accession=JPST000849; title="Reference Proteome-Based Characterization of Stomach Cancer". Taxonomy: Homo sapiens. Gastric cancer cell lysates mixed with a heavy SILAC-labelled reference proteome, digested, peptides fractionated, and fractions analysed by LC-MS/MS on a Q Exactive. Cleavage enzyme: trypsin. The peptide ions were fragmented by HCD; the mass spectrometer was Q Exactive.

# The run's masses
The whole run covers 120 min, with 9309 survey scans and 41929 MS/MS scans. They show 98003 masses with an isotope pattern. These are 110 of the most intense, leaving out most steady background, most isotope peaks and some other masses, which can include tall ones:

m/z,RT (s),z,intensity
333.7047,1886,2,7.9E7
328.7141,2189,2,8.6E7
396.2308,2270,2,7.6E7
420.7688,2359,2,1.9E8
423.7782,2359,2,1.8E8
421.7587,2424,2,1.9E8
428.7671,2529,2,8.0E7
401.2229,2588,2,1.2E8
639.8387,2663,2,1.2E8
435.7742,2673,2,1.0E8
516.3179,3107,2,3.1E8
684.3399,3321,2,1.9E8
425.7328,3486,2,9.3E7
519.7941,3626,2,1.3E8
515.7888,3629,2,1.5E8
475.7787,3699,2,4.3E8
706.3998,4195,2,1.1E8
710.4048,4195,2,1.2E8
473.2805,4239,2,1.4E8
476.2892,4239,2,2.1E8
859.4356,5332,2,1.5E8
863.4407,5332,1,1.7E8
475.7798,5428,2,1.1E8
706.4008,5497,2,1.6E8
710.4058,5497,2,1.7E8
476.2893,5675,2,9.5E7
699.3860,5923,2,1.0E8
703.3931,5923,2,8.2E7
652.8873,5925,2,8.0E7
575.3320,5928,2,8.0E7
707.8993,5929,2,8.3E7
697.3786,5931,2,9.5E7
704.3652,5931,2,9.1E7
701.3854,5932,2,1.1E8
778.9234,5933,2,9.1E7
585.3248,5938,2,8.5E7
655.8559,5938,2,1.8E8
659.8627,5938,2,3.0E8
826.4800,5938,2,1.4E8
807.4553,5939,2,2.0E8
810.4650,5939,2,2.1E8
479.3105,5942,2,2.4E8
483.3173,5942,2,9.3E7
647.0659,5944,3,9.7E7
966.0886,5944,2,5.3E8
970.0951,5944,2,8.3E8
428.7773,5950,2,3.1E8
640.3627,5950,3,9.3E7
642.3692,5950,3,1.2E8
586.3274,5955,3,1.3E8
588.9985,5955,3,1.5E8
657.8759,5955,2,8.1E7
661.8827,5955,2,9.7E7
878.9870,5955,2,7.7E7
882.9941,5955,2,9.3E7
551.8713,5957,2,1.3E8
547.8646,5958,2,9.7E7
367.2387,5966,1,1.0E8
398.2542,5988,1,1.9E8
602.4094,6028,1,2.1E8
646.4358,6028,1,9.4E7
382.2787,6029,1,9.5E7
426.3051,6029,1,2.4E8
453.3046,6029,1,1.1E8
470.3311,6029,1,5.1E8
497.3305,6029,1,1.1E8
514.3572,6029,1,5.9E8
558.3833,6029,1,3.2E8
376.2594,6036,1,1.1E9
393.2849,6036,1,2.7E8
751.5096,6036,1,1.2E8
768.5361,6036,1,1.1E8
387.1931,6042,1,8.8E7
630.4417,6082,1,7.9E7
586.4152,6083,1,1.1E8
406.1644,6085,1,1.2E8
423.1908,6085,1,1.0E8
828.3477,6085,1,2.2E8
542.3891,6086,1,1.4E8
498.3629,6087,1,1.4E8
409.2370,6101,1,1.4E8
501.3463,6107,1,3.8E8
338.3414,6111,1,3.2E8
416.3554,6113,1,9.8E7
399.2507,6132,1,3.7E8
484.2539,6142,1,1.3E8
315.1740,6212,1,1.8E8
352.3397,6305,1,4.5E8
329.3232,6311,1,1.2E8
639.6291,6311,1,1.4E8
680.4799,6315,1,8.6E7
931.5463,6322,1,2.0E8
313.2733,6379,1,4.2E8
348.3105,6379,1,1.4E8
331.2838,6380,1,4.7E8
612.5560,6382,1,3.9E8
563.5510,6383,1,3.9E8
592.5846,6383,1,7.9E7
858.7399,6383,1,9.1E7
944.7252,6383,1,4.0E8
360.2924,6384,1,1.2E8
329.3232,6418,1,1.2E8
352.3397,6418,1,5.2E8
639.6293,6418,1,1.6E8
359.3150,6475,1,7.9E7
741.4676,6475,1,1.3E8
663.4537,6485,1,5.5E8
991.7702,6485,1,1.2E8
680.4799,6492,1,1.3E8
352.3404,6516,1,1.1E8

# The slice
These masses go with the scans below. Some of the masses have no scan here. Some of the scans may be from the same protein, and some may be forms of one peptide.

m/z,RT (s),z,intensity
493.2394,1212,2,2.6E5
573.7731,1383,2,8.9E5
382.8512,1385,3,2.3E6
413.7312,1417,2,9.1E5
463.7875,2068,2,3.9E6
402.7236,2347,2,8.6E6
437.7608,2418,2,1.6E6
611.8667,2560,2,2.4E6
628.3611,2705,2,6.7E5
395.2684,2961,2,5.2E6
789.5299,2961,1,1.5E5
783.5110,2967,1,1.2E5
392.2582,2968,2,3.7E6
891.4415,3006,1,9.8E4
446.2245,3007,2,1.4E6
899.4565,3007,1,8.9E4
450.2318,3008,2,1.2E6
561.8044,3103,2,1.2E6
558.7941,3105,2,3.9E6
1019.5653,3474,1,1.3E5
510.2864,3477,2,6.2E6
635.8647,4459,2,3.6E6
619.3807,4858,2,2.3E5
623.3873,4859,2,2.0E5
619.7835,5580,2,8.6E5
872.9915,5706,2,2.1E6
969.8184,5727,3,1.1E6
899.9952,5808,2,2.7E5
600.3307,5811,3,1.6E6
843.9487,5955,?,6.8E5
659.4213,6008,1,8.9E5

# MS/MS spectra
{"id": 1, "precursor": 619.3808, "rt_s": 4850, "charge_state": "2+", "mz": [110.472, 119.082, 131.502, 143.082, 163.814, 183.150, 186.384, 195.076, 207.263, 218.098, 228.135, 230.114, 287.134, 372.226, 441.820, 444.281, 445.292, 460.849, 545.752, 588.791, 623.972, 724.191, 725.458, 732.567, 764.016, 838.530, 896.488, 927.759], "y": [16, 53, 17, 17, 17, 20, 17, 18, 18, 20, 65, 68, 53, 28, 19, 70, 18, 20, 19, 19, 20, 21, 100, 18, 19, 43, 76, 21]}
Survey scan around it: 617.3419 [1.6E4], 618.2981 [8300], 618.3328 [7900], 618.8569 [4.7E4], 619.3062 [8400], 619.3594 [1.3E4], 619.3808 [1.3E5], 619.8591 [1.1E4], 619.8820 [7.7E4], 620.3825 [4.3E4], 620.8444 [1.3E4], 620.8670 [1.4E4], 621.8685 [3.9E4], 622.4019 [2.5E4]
First choice: TQGIIPLAPISK (confidence 90%)
Identified fragments: b2 230.114, b3 287.134, y4 444.281, y7 725.458, y8 838.530

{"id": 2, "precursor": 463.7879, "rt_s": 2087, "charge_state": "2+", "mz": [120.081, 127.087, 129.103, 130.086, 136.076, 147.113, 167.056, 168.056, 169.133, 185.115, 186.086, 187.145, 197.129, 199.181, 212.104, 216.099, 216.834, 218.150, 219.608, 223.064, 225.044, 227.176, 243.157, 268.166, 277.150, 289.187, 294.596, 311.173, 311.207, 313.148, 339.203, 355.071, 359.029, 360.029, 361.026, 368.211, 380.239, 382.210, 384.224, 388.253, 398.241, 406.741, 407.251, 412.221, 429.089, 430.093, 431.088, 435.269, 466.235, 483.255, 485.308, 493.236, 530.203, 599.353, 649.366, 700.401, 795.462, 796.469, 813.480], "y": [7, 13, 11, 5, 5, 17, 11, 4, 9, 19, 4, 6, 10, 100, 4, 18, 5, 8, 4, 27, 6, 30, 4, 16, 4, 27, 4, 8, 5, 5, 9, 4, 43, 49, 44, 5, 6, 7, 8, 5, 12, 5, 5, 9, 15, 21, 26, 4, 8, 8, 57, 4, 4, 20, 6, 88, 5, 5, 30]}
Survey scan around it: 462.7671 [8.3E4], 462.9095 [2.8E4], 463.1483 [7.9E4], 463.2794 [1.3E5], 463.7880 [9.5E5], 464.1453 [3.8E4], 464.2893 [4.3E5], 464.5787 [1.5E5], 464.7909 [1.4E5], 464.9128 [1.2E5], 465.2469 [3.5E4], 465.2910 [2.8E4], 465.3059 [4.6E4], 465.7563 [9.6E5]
First choice: ILTNPVAAK (confidence 99%)
Identified fragments: y1-H2O 129.103, y1-NH3 130.086, y1 147.113, int(PV-CO) 169.133, int(PV) 197.129, a2 199.181, int(NP) 212.104, int(TN) 216.099, y2 218.150, b2 227.176, y5^2 243.157, int(PVA) 268.166, y3 289.187, int(NPV) 311.173, int(TNP) 313.148, int(PVAA) 339.203, int(NPVA) 382.210, y4 388.253, y8-H2O^2 398.241, y8^2 407.251, int(TNPV) 412.221, y5 485.308, y6 599.353, y7 700.401, y8-NH3 796.469, y8 813.480

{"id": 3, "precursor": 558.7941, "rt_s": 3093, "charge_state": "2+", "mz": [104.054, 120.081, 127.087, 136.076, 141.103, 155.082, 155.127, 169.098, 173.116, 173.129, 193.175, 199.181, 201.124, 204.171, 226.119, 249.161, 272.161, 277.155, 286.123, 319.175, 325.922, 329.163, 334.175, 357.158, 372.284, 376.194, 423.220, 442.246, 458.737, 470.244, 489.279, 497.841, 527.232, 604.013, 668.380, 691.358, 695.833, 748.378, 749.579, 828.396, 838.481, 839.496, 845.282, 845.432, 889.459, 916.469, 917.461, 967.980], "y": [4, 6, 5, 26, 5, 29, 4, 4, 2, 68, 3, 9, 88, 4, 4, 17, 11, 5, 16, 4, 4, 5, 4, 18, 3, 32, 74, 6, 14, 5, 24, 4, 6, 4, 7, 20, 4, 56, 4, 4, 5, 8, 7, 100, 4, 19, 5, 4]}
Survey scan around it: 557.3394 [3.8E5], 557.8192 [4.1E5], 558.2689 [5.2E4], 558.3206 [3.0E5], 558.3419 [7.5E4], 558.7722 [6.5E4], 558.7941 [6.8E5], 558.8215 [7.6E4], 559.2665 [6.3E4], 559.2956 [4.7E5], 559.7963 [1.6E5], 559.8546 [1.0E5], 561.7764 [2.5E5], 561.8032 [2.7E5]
First choice: SLAPGMALGSGR (confidence 99%)
Identified fragments: imm M 104.054, int(PG-CO) 127.087, int(AP-CO) 141.103, int(PG) 155.082, int(AP) 169.098, a2 173.129, b2 201.124, int(APG) 226.119, b3 272.161, int(PGM) 286.123, y3 319.175, int(APGM) 357.158, y4 376.194, y9^2 423.220, y10^2 458.737, int(PGMAL) 470.244, y5 489.279, y7 691.358, y8 748.378, y9 845.432, y10 916.469

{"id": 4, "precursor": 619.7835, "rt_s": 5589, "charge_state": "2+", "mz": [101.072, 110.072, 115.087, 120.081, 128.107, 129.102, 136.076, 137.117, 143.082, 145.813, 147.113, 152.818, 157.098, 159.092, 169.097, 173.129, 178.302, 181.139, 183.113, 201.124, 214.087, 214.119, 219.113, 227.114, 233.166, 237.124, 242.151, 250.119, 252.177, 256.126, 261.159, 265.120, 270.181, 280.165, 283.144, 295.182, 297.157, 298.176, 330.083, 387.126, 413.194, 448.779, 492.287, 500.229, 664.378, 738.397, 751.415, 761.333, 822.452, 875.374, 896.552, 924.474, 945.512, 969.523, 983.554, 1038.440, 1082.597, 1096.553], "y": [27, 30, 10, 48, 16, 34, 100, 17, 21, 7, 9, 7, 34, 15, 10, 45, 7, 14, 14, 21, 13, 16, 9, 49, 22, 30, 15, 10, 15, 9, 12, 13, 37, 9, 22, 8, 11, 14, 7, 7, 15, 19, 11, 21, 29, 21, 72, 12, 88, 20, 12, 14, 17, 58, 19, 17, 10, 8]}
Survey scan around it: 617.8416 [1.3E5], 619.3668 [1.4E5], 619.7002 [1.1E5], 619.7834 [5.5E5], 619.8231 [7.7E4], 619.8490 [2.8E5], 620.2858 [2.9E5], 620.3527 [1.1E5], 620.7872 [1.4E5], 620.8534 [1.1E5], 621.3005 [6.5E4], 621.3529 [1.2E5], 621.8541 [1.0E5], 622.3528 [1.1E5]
First choice: VTYNNFSWHA (confidence 99%)
Identified fragments: imm H 110.072, imm F 120.081, imm Y 136.076, imm W 159.092, a2 173.129, b2-H2O 183.113, b2 201.124, y2 227.114, y3 413.194, y4 500.229, y6 761.333, y7 875.374, y8 1038.440

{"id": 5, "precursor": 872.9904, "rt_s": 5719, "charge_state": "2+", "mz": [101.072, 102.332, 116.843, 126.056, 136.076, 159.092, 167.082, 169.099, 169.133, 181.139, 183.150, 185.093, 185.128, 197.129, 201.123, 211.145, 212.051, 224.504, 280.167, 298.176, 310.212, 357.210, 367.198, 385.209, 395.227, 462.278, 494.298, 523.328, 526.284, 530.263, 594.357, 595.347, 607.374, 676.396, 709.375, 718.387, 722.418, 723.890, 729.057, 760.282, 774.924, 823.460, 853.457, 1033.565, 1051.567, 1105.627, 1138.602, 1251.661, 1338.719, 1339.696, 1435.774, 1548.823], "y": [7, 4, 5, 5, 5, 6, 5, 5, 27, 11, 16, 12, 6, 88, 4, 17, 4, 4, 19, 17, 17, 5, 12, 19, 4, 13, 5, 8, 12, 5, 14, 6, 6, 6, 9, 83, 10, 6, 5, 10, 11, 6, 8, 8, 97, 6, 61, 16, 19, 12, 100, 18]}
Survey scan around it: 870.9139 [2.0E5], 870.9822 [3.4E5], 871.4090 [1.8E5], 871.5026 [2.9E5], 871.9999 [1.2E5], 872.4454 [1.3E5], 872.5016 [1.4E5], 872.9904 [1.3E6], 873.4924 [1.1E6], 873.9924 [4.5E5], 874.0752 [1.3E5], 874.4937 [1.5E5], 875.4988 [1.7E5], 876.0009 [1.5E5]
First choice: VPLPSLSPTMQAGTIAR(+6.02) (confidence 99%)
Identified fragments: imm Q 101.072, int(PS-H2O) 167.082, a2 169.133, y1 181.139, int(PL-CO) 183.150, int(PS) 185.093, int(IA) 185.128, b2 197.129, int(SL) 201.123, int(PL) 211.145, int(LPS-H2O) 280.167, int(LPS) 298.176, b3 310.212, int(PSLS) 385.209, int(PLPS) 395.227, b5 494.298, y5 523.328, y10^2 526.284, y6 594.357, int(PLPSLS) 595.347, b6 607.374, b7-H2O 676.396, y14-H2O^2 709.375, y14^2 718.387, y7 722.418, y15^2 774.924, y16^2 823.460, y8 853.457, y10-H2O 1033.565, y10 1051.567, y11 1138.602, y12 1251.661, y13 1338.719, y14 1435.774, y15 1548.823

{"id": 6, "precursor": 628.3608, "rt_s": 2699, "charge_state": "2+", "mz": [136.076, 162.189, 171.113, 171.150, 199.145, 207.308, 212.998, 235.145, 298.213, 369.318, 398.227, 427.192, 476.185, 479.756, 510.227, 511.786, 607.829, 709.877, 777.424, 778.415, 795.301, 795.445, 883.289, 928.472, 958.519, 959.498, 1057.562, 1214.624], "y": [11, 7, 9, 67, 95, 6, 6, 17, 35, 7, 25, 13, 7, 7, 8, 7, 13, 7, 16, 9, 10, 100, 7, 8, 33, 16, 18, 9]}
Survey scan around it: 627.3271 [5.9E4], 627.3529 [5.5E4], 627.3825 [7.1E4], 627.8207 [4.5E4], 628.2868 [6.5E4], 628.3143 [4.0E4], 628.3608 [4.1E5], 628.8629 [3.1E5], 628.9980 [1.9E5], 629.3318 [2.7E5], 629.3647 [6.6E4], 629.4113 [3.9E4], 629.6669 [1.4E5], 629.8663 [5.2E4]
First choice: VVVYPSNQTLK(+8.01) (confidence 70%)
Identified fragments: imm Y 136.076, a2 171.150, b2 199.145, b3 298.213, y7^2 398.227, int(PSNQ) 427.192, y8^2 479.756, y7-NH3 778.415, y7 795.445, y8 958.519

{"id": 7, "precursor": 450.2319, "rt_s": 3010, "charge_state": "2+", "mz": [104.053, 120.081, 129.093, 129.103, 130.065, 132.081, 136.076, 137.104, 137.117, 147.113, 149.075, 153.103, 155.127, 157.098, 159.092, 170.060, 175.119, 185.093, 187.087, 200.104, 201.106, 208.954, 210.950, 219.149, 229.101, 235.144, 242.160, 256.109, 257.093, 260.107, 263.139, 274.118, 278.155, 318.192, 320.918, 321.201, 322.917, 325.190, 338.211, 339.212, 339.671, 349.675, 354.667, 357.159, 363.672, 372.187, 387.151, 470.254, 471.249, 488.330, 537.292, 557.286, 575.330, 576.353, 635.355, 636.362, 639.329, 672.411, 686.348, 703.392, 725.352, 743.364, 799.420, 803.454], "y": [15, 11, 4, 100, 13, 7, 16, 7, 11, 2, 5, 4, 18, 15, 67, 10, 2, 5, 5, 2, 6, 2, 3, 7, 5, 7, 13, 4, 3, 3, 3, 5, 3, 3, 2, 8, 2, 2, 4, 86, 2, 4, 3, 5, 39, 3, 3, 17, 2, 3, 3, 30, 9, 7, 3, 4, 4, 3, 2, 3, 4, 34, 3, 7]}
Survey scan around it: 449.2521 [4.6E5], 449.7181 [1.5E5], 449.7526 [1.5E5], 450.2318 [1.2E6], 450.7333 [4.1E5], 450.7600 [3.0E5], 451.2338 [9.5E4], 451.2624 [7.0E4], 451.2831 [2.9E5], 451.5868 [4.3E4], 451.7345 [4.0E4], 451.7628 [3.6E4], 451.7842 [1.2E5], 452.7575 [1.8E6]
First choice: GVWSMPSK(+8.01) (confidence 99%)
Identified fragments: imm M 104.053, a2 129.103, y1-H2O 137.117, y1 155.127, b2 157.098, imm W 159.092, int(PS) 185.093, int(MP-CO) 201.106, int(MP) 229.101, y2 242.160, int(WS-H2O) 256.109, int(WS) 274.118, y3-H2O 321.201, y3 339.212, y6-NH3^2 363.672, y6^2 372.187, y4 470.254, y5 557.286, y6-H2O 725.352, y6 743.364

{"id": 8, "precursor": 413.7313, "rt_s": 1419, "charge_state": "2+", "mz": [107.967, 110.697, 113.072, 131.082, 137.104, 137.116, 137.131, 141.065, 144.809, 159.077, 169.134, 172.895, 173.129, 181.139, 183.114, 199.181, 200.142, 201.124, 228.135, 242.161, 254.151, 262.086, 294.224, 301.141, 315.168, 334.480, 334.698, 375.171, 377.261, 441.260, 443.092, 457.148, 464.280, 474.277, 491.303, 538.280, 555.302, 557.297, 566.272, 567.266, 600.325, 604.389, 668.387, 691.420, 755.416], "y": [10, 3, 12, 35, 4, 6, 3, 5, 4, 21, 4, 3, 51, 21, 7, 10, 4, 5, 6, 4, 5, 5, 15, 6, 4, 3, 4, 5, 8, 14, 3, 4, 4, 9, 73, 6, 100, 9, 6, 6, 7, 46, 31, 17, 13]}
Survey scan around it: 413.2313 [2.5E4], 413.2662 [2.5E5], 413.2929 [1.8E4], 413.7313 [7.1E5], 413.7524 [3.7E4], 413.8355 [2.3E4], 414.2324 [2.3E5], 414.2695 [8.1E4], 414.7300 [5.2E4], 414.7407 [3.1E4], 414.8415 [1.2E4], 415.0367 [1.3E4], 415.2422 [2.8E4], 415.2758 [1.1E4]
First choice: ASINM(+15.99)LR(+6.02) (confidence 99%)
Identified fragments: a2 131.082, b2-H2O 141.065, b2 159.077, int(SI-CO) 173.129, y1 181.139, int(SI-H2O) 183.114, int(IN-CO) 200.142, int(SI) 201.124, int(IN) 228.135, b3-H2O 254.151, int(NM(+15.99)) 262.086, y2 294.224, int(SIN) 315.168, y5^2 334.698, int(INM(+15.99)) 375.171, y3-CH4SO 377.261, y3 441.260, y4-CH4SO 491.303, y4-NH3 538.280, y4 555.302, y5-CH4SO 604.389, y5 668.387, y6-CH4SO 691.420, y6 755.416

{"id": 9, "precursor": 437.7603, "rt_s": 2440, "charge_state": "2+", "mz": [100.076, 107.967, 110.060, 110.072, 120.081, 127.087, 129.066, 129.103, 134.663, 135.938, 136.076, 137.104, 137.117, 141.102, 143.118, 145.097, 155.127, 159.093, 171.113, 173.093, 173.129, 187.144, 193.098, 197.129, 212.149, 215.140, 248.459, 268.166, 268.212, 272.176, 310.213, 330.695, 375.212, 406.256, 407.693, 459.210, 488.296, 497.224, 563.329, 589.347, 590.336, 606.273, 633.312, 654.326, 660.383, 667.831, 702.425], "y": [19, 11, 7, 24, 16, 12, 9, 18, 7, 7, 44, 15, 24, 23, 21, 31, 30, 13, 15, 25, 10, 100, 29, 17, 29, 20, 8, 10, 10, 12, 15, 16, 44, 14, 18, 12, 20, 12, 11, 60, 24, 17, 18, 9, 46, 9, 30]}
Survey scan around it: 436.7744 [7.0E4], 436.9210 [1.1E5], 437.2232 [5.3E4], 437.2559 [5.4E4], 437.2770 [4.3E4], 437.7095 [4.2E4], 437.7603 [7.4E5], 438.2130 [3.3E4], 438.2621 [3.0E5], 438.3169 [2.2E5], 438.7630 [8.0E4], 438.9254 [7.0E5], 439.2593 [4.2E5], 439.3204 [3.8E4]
First choice: ATITLYGK(+8.01) (confidence 99%)
Identified fragments: imm Y 136.076, y1-H2O 137.117, a2 145.097, y1 155.127, b2 173.093, y2 212.149, b3-H2O 268.166, y3 375.212, y4 488.296, y5 589.347, y6 702.425

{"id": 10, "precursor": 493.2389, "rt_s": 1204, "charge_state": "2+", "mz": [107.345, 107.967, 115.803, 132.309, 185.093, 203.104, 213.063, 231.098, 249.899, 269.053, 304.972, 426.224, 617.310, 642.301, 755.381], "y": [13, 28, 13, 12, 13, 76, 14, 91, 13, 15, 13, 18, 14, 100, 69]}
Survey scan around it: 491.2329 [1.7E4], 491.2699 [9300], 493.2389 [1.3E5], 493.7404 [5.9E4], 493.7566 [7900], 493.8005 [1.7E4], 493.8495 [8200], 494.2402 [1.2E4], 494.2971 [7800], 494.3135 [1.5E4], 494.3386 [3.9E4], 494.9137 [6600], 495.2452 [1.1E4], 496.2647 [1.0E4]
First choice: TEISEMNR(+6.02) (confidence 70%)
Identified fragments: a2 203.104, b2 231.098, y3 426.224, y5 642.301, y6 755.381

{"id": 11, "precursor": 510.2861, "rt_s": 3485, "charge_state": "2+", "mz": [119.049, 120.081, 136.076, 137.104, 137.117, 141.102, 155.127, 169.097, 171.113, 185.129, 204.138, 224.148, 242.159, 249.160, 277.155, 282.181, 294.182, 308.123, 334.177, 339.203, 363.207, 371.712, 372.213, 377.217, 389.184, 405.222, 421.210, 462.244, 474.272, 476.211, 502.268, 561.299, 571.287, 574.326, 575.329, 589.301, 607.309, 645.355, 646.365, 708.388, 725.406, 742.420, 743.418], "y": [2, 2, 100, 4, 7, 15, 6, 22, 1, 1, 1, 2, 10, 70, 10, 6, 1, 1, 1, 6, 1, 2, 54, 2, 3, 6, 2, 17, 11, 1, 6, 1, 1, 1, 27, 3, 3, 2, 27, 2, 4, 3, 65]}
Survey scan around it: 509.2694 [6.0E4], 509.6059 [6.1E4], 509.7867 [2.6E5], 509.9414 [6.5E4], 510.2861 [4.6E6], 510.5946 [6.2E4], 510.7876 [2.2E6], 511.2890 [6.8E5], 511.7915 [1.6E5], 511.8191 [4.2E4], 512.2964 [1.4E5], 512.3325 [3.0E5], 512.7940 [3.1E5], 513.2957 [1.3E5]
First choice: YLPALGYSK(+8.01) (confidence 99%)
Identified fragments: imm Y 136.076, y1-H2O 137.117, int(PA-CO) 141.102, y1 155.127, int(PA) 169.097, int(LG) 171.113, int(AL) 185.129, y2-H2O 224.148, y2 242.159, a2 249.160, b2 277.155, int(LPA) 282.181, int(GYS) 308.123, int(LGY) 334.177, int(PALG) 339.203, y7-H2O^2 363.207, y7^2 372.213, y3 405.222, int(LGYS) 421.210, y4 462.244, int(PALGY) 502.268, y5 575.329, int(PALGYS) 589.301, y6 646.365, y7-H2O 725.406, y7 743.418

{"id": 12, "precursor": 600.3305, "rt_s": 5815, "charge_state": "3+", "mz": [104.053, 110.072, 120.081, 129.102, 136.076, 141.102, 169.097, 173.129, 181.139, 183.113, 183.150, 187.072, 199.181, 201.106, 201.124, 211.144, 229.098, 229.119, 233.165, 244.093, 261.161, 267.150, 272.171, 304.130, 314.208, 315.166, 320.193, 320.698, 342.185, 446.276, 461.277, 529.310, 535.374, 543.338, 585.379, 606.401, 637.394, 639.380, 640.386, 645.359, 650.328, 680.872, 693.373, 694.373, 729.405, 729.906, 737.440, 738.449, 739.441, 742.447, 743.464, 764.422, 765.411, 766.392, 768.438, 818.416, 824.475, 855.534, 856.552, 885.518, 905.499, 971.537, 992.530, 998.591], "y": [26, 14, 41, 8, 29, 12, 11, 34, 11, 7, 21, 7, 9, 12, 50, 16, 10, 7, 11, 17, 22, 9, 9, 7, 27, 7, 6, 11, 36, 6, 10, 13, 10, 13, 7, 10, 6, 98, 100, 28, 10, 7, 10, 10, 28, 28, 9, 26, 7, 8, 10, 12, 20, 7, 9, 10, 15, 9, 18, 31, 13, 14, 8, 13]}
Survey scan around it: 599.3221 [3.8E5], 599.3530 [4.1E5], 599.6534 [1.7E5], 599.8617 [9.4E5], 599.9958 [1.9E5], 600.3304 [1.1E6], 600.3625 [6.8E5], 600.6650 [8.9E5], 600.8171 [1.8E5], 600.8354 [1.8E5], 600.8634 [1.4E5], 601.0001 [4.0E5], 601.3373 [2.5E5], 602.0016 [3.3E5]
First choice: MPLPAPSLSHQPPPAPR(+6.02) (confidence 99%)
Identified fragments: imm M 104.053, imm H 110.072, y1 181.139, a2 201.106, b2 229.098, y2-NH3 261.161, y5^2 272.171, y6^2 320.698, b3 342.185, y4 446.276, y5 543.338, y6 640.386, y12^2 645.359, int(PSLSHQ) 650.328, y13^2 680.872, b7 694.373, y14^2 729.405, y14^2 13C 729.906, y7 768.438, y8 905.499, y9 992.530

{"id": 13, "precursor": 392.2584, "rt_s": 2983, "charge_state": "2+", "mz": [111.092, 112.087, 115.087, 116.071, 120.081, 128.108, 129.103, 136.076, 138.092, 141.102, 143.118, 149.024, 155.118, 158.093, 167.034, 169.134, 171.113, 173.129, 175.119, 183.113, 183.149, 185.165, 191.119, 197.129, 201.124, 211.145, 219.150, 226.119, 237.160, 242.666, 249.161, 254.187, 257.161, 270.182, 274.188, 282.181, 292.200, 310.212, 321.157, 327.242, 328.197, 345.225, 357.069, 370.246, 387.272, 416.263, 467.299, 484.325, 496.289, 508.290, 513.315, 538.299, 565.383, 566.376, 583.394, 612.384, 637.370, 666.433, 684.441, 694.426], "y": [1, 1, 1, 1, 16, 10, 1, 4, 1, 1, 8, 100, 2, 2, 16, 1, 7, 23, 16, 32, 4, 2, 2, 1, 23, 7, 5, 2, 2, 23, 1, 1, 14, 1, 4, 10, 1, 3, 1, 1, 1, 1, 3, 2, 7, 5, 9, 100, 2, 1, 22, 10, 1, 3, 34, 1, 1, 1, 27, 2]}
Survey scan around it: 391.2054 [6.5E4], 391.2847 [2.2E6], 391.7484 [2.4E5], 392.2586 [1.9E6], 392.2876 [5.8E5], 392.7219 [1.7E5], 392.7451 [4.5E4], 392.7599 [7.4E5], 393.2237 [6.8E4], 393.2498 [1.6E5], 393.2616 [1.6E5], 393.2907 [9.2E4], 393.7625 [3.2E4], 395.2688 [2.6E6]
First choice: VTVPLVR (confidence 99%)
Identified fragments: imm R-NH3 112.087, y1-NH3 158.093, int(VP-CO) 169.134, a2 173.129, y1 175.119, b2-H2O 183.113, int(PL-CO) 183.149, int(VP) 197.129, b2 201.124, int(PL) 211.145, y4^2 242.666, y2-NH3 257.161, y2 274.188, b3-H2O 282.181, y5^2 292.200, int(VPL) 310.212, y3-NH3 370.246, y3 387.272, y4-NH3 467.299, y4 484.325, y5 583.394, y6-H2O 666.433, y6 684.441

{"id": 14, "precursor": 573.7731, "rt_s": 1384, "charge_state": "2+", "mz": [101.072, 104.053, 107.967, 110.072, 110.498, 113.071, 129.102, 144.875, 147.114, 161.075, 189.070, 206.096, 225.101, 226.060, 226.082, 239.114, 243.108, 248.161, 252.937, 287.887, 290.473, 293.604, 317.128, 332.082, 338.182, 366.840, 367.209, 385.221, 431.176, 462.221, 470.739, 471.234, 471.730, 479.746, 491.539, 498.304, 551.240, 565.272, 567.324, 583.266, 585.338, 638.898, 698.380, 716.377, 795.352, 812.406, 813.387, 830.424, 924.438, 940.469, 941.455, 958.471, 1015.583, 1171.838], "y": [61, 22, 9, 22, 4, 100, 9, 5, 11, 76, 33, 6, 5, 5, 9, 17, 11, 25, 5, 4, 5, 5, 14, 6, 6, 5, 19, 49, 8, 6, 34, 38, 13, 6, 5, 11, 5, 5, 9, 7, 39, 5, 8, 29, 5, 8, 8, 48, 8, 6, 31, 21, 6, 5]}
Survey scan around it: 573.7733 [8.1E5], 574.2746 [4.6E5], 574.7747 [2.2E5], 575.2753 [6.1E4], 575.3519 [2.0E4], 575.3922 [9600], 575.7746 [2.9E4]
First choice: GMQNMSIHTK (confidence 99%)
Identified fragments: imm Q 101.072, imm M 104.053, imm H 110.072, y1-H2O 129.102, y1 147.114, a2 161.075, b2 189.070, int(HT) 239.114, int(QN) 243.108, y2 248.161, b3 317.128, int(SIH) 338.182, y3-H2O 367.209, y3 385.221, b4 431.176, y8-H2O^2 470.739, y8-NH3^2 471.234, y8^2 479.746, y4 498.304, y5-H2O 567.324, y5 585.338, y6 716.377, y7-H2O 812.406, y7-NH3 813.387, y7 830.424, y8-H2O 940.469, y8-NH3 941.455, y8 958.471

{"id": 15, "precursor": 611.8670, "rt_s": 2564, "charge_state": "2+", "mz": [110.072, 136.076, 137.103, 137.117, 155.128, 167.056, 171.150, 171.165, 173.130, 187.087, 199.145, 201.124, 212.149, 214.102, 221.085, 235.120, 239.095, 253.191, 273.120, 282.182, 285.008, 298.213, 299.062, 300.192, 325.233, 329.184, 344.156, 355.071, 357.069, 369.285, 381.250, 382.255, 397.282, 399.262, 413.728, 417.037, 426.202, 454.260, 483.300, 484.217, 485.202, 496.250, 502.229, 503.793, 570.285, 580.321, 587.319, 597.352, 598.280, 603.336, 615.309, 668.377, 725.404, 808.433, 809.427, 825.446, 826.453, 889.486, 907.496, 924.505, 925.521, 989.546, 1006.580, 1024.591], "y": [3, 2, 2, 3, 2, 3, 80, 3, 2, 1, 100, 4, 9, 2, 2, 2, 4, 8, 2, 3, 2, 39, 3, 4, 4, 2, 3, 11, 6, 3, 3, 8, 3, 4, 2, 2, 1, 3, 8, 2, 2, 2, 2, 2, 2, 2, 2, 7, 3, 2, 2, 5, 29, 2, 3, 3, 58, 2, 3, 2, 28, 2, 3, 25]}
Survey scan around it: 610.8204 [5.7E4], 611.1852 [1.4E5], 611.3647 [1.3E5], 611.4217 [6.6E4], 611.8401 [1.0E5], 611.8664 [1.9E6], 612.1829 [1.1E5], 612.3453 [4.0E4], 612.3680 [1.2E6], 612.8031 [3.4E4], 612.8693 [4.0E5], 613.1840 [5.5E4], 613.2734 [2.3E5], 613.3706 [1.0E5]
First choice: VVVVTGANTGIGK(+8.01) (confidence 99%)
Identified fragments: y1-H2O 137.117, y1 155.128, a2 171.150, int(VT-CO) 173.130, b2 199.145, int(VT) 201.124, y2 212.149, int(NTG) 273.120, int(VVT-H2O) 282.182, b3 298.213, int(VVT) 300.192, y3 325.233, int(VTGA) 329.184, int(TGAN) 344.156, a4 369.285, y4 382.255, b4 397.282, int(VVVT) 399.262, y9^2 413.728, y10-H2O^2 454.260, y5 483.300, y11-H2O^2 503.793, y6-NH3 580.321, y7 668.377, y8 725.404, y9-NH3 809.427, y9 826.453, y10 925.521, y11-H2O 1006.580, y11 1024.591

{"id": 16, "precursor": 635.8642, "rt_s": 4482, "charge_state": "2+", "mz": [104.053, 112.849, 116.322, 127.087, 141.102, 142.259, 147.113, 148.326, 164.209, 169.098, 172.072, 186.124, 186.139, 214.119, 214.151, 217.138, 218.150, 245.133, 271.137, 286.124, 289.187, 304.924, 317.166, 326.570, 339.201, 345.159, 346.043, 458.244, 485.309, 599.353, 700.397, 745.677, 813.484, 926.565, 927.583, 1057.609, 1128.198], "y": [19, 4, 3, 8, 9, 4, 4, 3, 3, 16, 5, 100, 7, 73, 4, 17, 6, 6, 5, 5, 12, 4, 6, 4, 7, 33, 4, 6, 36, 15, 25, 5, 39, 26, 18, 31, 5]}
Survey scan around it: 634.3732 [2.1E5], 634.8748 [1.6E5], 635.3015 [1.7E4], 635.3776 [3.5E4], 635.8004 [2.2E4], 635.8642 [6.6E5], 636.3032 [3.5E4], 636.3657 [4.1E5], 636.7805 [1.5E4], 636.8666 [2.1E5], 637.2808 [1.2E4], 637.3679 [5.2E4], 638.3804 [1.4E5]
Compared with scan 2, this peptide measures about 344.15 Da heavier. Recurring here: scan 2's y1, y2, y3, y5, y6, y7 and y8.
First choice: NVMILTNPVAAK (confidence 99%)
Identified fragments: imm M 104.053, y1 147.113, a2 186.124, b2 214.119, int(MI-CO) 217.138, y2 218.150, int(MI) 245.133, y3 289.187, a3 317.166, int(PVAA) 339.201, b3 345.159, b4 458.244, y5 485.309, y6 599.353, y7 700.397, y8 813.484, y9 926.565, y10 1057.609

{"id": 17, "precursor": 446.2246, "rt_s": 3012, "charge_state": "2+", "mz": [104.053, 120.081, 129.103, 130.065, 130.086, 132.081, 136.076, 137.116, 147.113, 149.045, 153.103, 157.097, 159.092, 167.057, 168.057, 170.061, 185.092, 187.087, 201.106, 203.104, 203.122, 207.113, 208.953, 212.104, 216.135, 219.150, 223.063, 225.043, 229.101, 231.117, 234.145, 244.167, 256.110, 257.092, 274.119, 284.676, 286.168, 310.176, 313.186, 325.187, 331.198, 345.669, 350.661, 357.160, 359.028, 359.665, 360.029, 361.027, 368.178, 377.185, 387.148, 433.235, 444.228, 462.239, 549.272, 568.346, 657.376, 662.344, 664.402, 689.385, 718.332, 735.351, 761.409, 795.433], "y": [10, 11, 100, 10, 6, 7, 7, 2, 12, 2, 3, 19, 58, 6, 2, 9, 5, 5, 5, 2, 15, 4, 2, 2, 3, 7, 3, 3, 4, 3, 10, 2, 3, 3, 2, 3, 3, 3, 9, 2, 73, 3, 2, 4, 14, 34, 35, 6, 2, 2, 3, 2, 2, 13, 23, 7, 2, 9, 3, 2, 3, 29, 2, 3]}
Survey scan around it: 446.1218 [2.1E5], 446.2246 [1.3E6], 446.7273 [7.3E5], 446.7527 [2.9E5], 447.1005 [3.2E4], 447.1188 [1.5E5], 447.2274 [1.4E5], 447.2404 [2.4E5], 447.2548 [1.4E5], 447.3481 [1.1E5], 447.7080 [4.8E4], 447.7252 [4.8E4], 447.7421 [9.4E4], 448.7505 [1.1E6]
Against scan 7, this peptide measures about 8.01 Da lighter. Shared peaks include that scan's b2. Shifted by that mass: that scan's y1 to 147.113, y2 to 234.145, y3 to 331.198, y4 to 462.239, y5 to 549.272.
First choice: GVWSMPSK (confidence 99%)
Identified fragments: imm M 104.053, a2 129.103, y1-NH3 130.086, y1 147.113, b2 157.097, imm W 159.092, int(PS) 185.092, int(MP-CO) 201.106, y2-H2O 216.135, int(MP) 229.101, y2 234.145, int(WS-H2O) 256.110, int(WS) 274.119, y3-H2O 313.186, y3 331.198, y6-NH3^2 359.665, y6^2 368.178, y4-H2O 444.228, y4 462.239, y5 549.272, y6 735.351

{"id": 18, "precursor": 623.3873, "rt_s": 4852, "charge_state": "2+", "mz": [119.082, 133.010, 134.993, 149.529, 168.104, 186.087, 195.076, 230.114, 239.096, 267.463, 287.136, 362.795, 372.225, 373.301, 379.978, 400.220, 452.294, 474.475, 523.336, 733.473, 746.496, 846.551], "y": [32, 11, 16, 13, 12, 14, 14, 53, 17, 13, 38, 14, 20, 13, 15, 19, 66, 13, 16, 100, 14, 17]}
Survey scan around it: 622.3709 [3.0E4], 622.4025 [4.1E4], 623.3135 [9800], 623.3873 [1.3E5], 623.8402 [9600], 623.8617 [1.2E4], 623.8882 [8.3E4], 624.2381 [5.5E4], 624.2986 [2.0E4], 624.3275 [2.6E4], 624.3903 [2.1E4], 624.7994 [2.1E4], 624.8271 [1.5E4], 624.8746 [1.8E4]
Compared with scan 1, this peptide measures about 8.01 Da heavier. Shared peaks include that scan's b2 and b3. Moved by the same mass: that scan's y4 to 452.294, y7 to 733.473, y8 to 846.551.
First choice: TQGIIPLAPISK(+8.01) (confidence 99%)
Identified fragments: int(QG) 186.087, b2 230.114, b3 287.136, a4 372.225, b4 400.220, y4 452.294, y5 523.336, y7 733.473, y8 846.551

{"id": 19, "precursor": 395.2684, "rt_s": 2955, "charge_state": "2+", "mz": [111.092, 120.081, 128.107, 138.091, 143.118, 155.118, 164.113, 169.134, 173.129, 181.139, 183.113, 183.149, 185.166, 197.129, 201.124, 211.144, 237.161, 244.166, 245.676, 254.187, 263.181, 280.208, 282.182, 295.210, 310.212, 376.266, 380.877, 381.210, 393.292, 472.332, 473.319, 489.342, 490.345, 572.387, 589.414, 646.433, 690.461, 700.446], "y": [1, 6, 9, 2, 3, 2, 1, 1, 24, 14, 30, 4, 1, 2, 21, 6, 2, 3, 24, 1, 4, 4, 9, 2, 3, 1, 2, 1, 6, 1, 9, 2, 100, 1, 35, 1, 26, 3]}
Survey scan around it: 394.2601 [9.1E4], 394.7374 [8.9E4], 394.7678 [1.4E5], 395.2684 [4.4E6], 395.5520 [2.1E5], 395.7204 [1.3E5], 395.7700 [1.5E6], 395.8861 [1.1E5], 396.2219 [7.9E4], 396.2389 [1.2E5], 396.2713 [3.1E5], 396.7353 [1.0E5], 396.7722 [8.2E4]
Relative to scan 13, the neutral mass is about 6.02 Da heavier. Recurring here: that scan's b2. Moved by the same mass, divided by the ion's charge: that scan's y1 to 181.139, y2 to 280.208, y3 to 393.292, y4 to 490.345, y4^2 to 245.676.
First choice: VTVPLVR(+6.02) (confidence 99%)
Identified fragments: y1-NH3 164.113, int(VP-CO) 169.134, a2 173.129, y1 181.139, b2-H2O 183.113, int(PL-CO) 183.149, int(VP) 197.129, b2 201.124, int(PL) 211.144, y4-NH3^2 237.161, y4^2 245.676, y2-NH3 263.181, y2 280.208, b3-H2O 282.182, y5^2 295.210, int(VPL) 310.212, y3-NH3 376.266, y3 393.292, y4-H2O 472.332, y4-NH3 473.319, y4 490.345, y5-NH3 572.387, y5 589.414, y6 690.461

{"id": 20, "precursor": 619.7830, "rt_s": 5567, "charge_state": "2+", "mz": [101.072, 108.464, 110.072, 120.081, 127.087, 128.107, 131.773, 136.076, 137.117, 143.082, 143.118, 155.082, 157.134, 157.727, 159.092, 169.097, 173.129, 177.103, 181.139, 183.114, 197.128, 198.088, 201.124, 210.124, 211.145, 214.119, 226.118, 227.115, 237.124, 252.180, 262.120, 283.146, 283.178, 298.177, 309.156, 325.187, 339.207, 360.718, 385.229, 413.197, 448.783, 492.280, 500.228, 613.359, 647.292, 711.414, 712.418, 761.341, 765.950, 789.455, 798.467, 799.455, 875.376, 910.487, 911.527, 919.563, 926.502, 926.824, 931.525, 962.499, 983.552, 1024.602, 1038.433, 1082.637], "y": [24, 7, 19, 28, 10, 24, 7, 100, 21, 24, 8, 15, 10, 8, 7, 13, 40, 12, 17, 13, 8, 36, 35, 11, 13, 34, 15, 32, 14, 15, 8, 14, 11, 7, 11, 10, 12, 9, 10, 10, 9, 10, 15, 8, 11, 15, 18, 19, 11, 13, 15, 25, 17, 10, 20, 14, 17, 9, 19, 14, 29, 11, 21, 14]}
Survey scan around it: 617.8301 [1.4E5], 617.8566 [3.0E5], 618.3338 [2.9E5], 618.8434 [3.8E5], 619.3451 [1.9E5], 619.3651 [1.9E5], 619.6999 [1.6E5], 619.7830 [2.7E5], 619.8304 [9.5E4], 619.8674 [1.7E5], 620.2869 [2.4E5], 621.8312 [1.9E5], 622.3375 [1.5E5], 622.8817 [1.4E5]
The same precursor as scan 4 and at about the same time. Shared peaks include that scan's b2, y2, y3, y4, y6, y7 and y8.
First choice: VTYNNFSWHA (confidence 99%)
Identified fragments: imm H 110.072, imm F 120.081, imm Y 136.076, imm W 159.092, a2 173.129, b2-H2O 183.114, b2 201.124, y2 227.115, y3 413.197, y4 500.228, y5 647.292, y6 761.341, y7 875.376, y8 1038.433

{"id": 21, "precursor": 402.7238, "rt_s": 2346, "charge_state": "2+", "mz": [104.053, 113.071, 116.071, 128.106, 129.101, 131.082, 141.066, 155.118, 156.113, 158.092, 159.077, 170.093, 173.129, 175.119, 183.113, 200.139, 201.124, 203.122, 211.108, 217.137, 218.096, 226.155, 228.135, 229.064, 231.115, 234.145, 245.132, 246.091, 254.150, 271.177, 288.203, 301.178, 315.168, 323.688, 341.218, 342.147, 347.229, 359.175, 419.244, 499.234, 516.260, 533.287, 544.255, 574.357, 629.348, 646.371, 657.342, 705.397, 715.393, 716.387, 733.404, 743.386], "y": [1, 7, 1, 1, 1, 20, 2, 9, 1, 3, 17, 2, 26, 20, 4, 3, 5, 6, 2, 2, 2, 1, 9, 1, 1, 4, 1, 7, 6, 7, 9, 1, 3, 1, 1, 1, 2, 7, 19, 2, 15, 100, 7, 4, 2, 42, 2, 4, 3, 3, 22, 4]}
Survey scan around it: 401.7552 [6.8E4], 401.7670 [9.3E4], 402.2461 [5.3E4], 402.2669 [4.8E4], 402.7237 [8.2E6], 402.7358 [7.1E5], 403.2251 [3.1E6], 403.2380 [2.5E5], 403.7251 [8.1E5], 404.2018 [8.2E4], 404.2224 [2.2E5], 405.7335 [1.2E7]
Relative to scan 8, the neutral mass is about 22.01 Da lighter. Shared peaks include scan 8's b2. Shifted by that mass, divided by the ion's charge: that scan's y3 to 419.244, y4 to 533.287, y5 to 646.371, y5^2 to 323.688, y6 to 733.404.
First choice: ASINMLR (confidence 99%)
Identified fragments: imm M 104.053, a2 131.082, b2-H2O 141.066, y1-NH3 158.092, b2 159.077, int(SI-CO) 173.129, y1 175.119, int(SI-H2O) 183.113, int(IN-CO) 200.139, int(SI) 201.124, int(ML-CO) 217.137, int(NM-CO) 218.096, int(IN) 228.135, int(ML) 245.132, int(NM) 246.091, b3-H2O 254.150, y2-NH3 271.177, y2 288.203, int(SIN) 315.168, y5^2 323.688, int(INM) 359.175, y3 419.244, b5-H2O 499.234, y4-NH3 516.260, y4 533.287, y5-NH3 629.348, y5 646.371, y6-H2O 715.393, y6 733.404

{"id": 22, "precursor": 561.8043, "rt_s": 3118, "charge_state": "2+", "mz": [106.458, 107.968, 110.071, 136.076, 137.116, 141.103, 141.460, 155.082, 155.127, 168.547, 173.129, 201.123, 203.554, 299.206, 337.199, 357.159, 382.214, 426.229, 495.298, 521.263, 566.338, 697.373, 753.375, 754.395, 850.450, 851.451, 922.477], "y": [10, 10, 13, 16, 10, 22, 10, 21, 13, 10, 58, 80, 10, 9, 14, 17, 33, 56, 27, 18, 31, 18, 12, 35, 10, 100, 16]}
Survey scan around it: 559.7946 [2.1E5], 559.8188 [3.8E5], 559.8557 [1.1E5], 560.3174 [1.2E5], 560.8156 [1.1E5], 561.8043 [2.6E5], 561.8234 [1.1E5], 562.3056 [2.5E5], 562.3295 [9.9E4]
Compared with scan 3, the neutral mass is about 6.02 Da heavier. Shared peaks include scan 3's b2. Moved by the same mass: that scan's y4 to 382.214, y5 to 495.298, y7 to 697.373, y8 to 754.395, y9 to 851.451.
First choice: SLAPGMALGSGR(+6.02) (confidence 99%)
Identified fragments: int(PG) 155.082, a2 173.129, b2 201.123, int(APGM) 357.159, y4 382.214, b5 426.229, y5 495.298, y6 566.338, y7 697.373, y8 754.395, y9 851.451, y10 922.477

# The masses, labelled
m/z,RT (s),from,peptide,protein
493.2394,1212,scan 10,TEISEMNR(+6.02) (uncertain),"KRT8 (or a close relative), if the peptide is right"
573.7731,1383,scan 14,GMQNMSIHTK,KRT8 (or a close relative)
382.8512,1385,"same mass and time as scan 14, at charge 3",GMQNMSIHTK,KRT8 (or a close relative)
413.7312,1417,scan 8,ASINM(+15.99)LR(+6.02),RPL7
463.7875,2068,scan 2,ILTNPVAAK,TES
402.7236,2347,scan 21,ASINMLR,RPL7
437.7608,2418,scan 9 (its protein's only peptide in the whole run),ATITLYGK(+8.01),CEMIP2 (rests on one peptide)
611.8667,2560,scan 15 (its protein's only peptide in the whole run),VVVVTGANTGIGK(+8.01),RDH11 (rests on one peptide)
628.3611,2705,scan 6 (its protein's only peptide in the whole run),VVVYPSNQTLK(+8.01) (uncertain),"THG1L, if the peptide is right (rests on one peptide)"
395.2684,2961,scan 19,VTVPLVR(+6.02),RALY
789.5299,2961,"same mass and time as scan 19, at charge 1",VTVPLVR(+6.02),RALY
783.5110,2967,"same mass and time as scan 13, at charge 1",VTVPLVR,RALY
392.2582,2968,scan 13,VTVPLVR,RALY
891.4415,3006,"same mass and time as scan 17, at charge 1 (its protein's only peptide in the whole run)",GVWSMPSK,ABHD10 (rests on one peptide)
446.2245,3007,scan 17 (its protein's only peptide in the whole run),GVWSMPSK,ABHD10 (rests on one peptide)
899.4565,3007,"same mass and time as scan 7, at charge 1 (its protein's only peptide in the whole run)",GVWSMPSK(+8.01),ABHD10 (rests on one peptide)
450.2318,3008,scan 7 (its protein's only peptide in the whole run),GVWSMPSK(+8.01),ABHD10 (rests on one peptide)
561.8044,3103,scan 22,SLAPGMALGSGR(+6.02),LAD1
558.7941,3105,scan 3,SLAPGMALGSGR,LAD1
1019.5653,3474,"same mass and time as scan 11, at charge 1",YLPALGYSK(+8.01),YARS1
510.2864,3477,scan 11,YLPALGYSK(+8.01),YARS1
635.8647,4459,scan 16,NVMILTNPVAAK,TES
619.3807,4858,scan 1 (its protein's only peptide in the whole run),TQGIIPLAPISK,INTS13 (rests on one peptide)
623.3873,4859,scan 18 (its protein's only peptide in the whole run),TQGIIPLAPISK(+8.01),INTS13 (rests on one peptide)
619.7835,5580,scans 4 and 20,VTYNNFSWHA,TES
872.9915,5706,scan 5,VPLPSLSPTMQAGTIAR(+6.02),DLAT
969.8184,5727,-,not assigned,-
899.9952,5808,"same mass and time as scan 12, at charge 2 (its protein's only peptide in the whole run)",MPLPAPSLSHQPPPAPR(+6.02),YLPM1 (rests on one peptide)
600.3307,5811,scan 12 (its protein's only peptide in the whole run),MPLPAPSLSHQPPPAPR(+6.02),YLPM1 (rests on one peptide)
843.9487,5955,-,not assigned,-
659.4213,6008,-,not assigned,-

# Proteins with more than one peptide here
- Scans 2, 4, 16 and 20: 3 peptides of Testin (TES, Q9UGI8). These scans cover residues 90-101 and 375-384 of its 421 residues.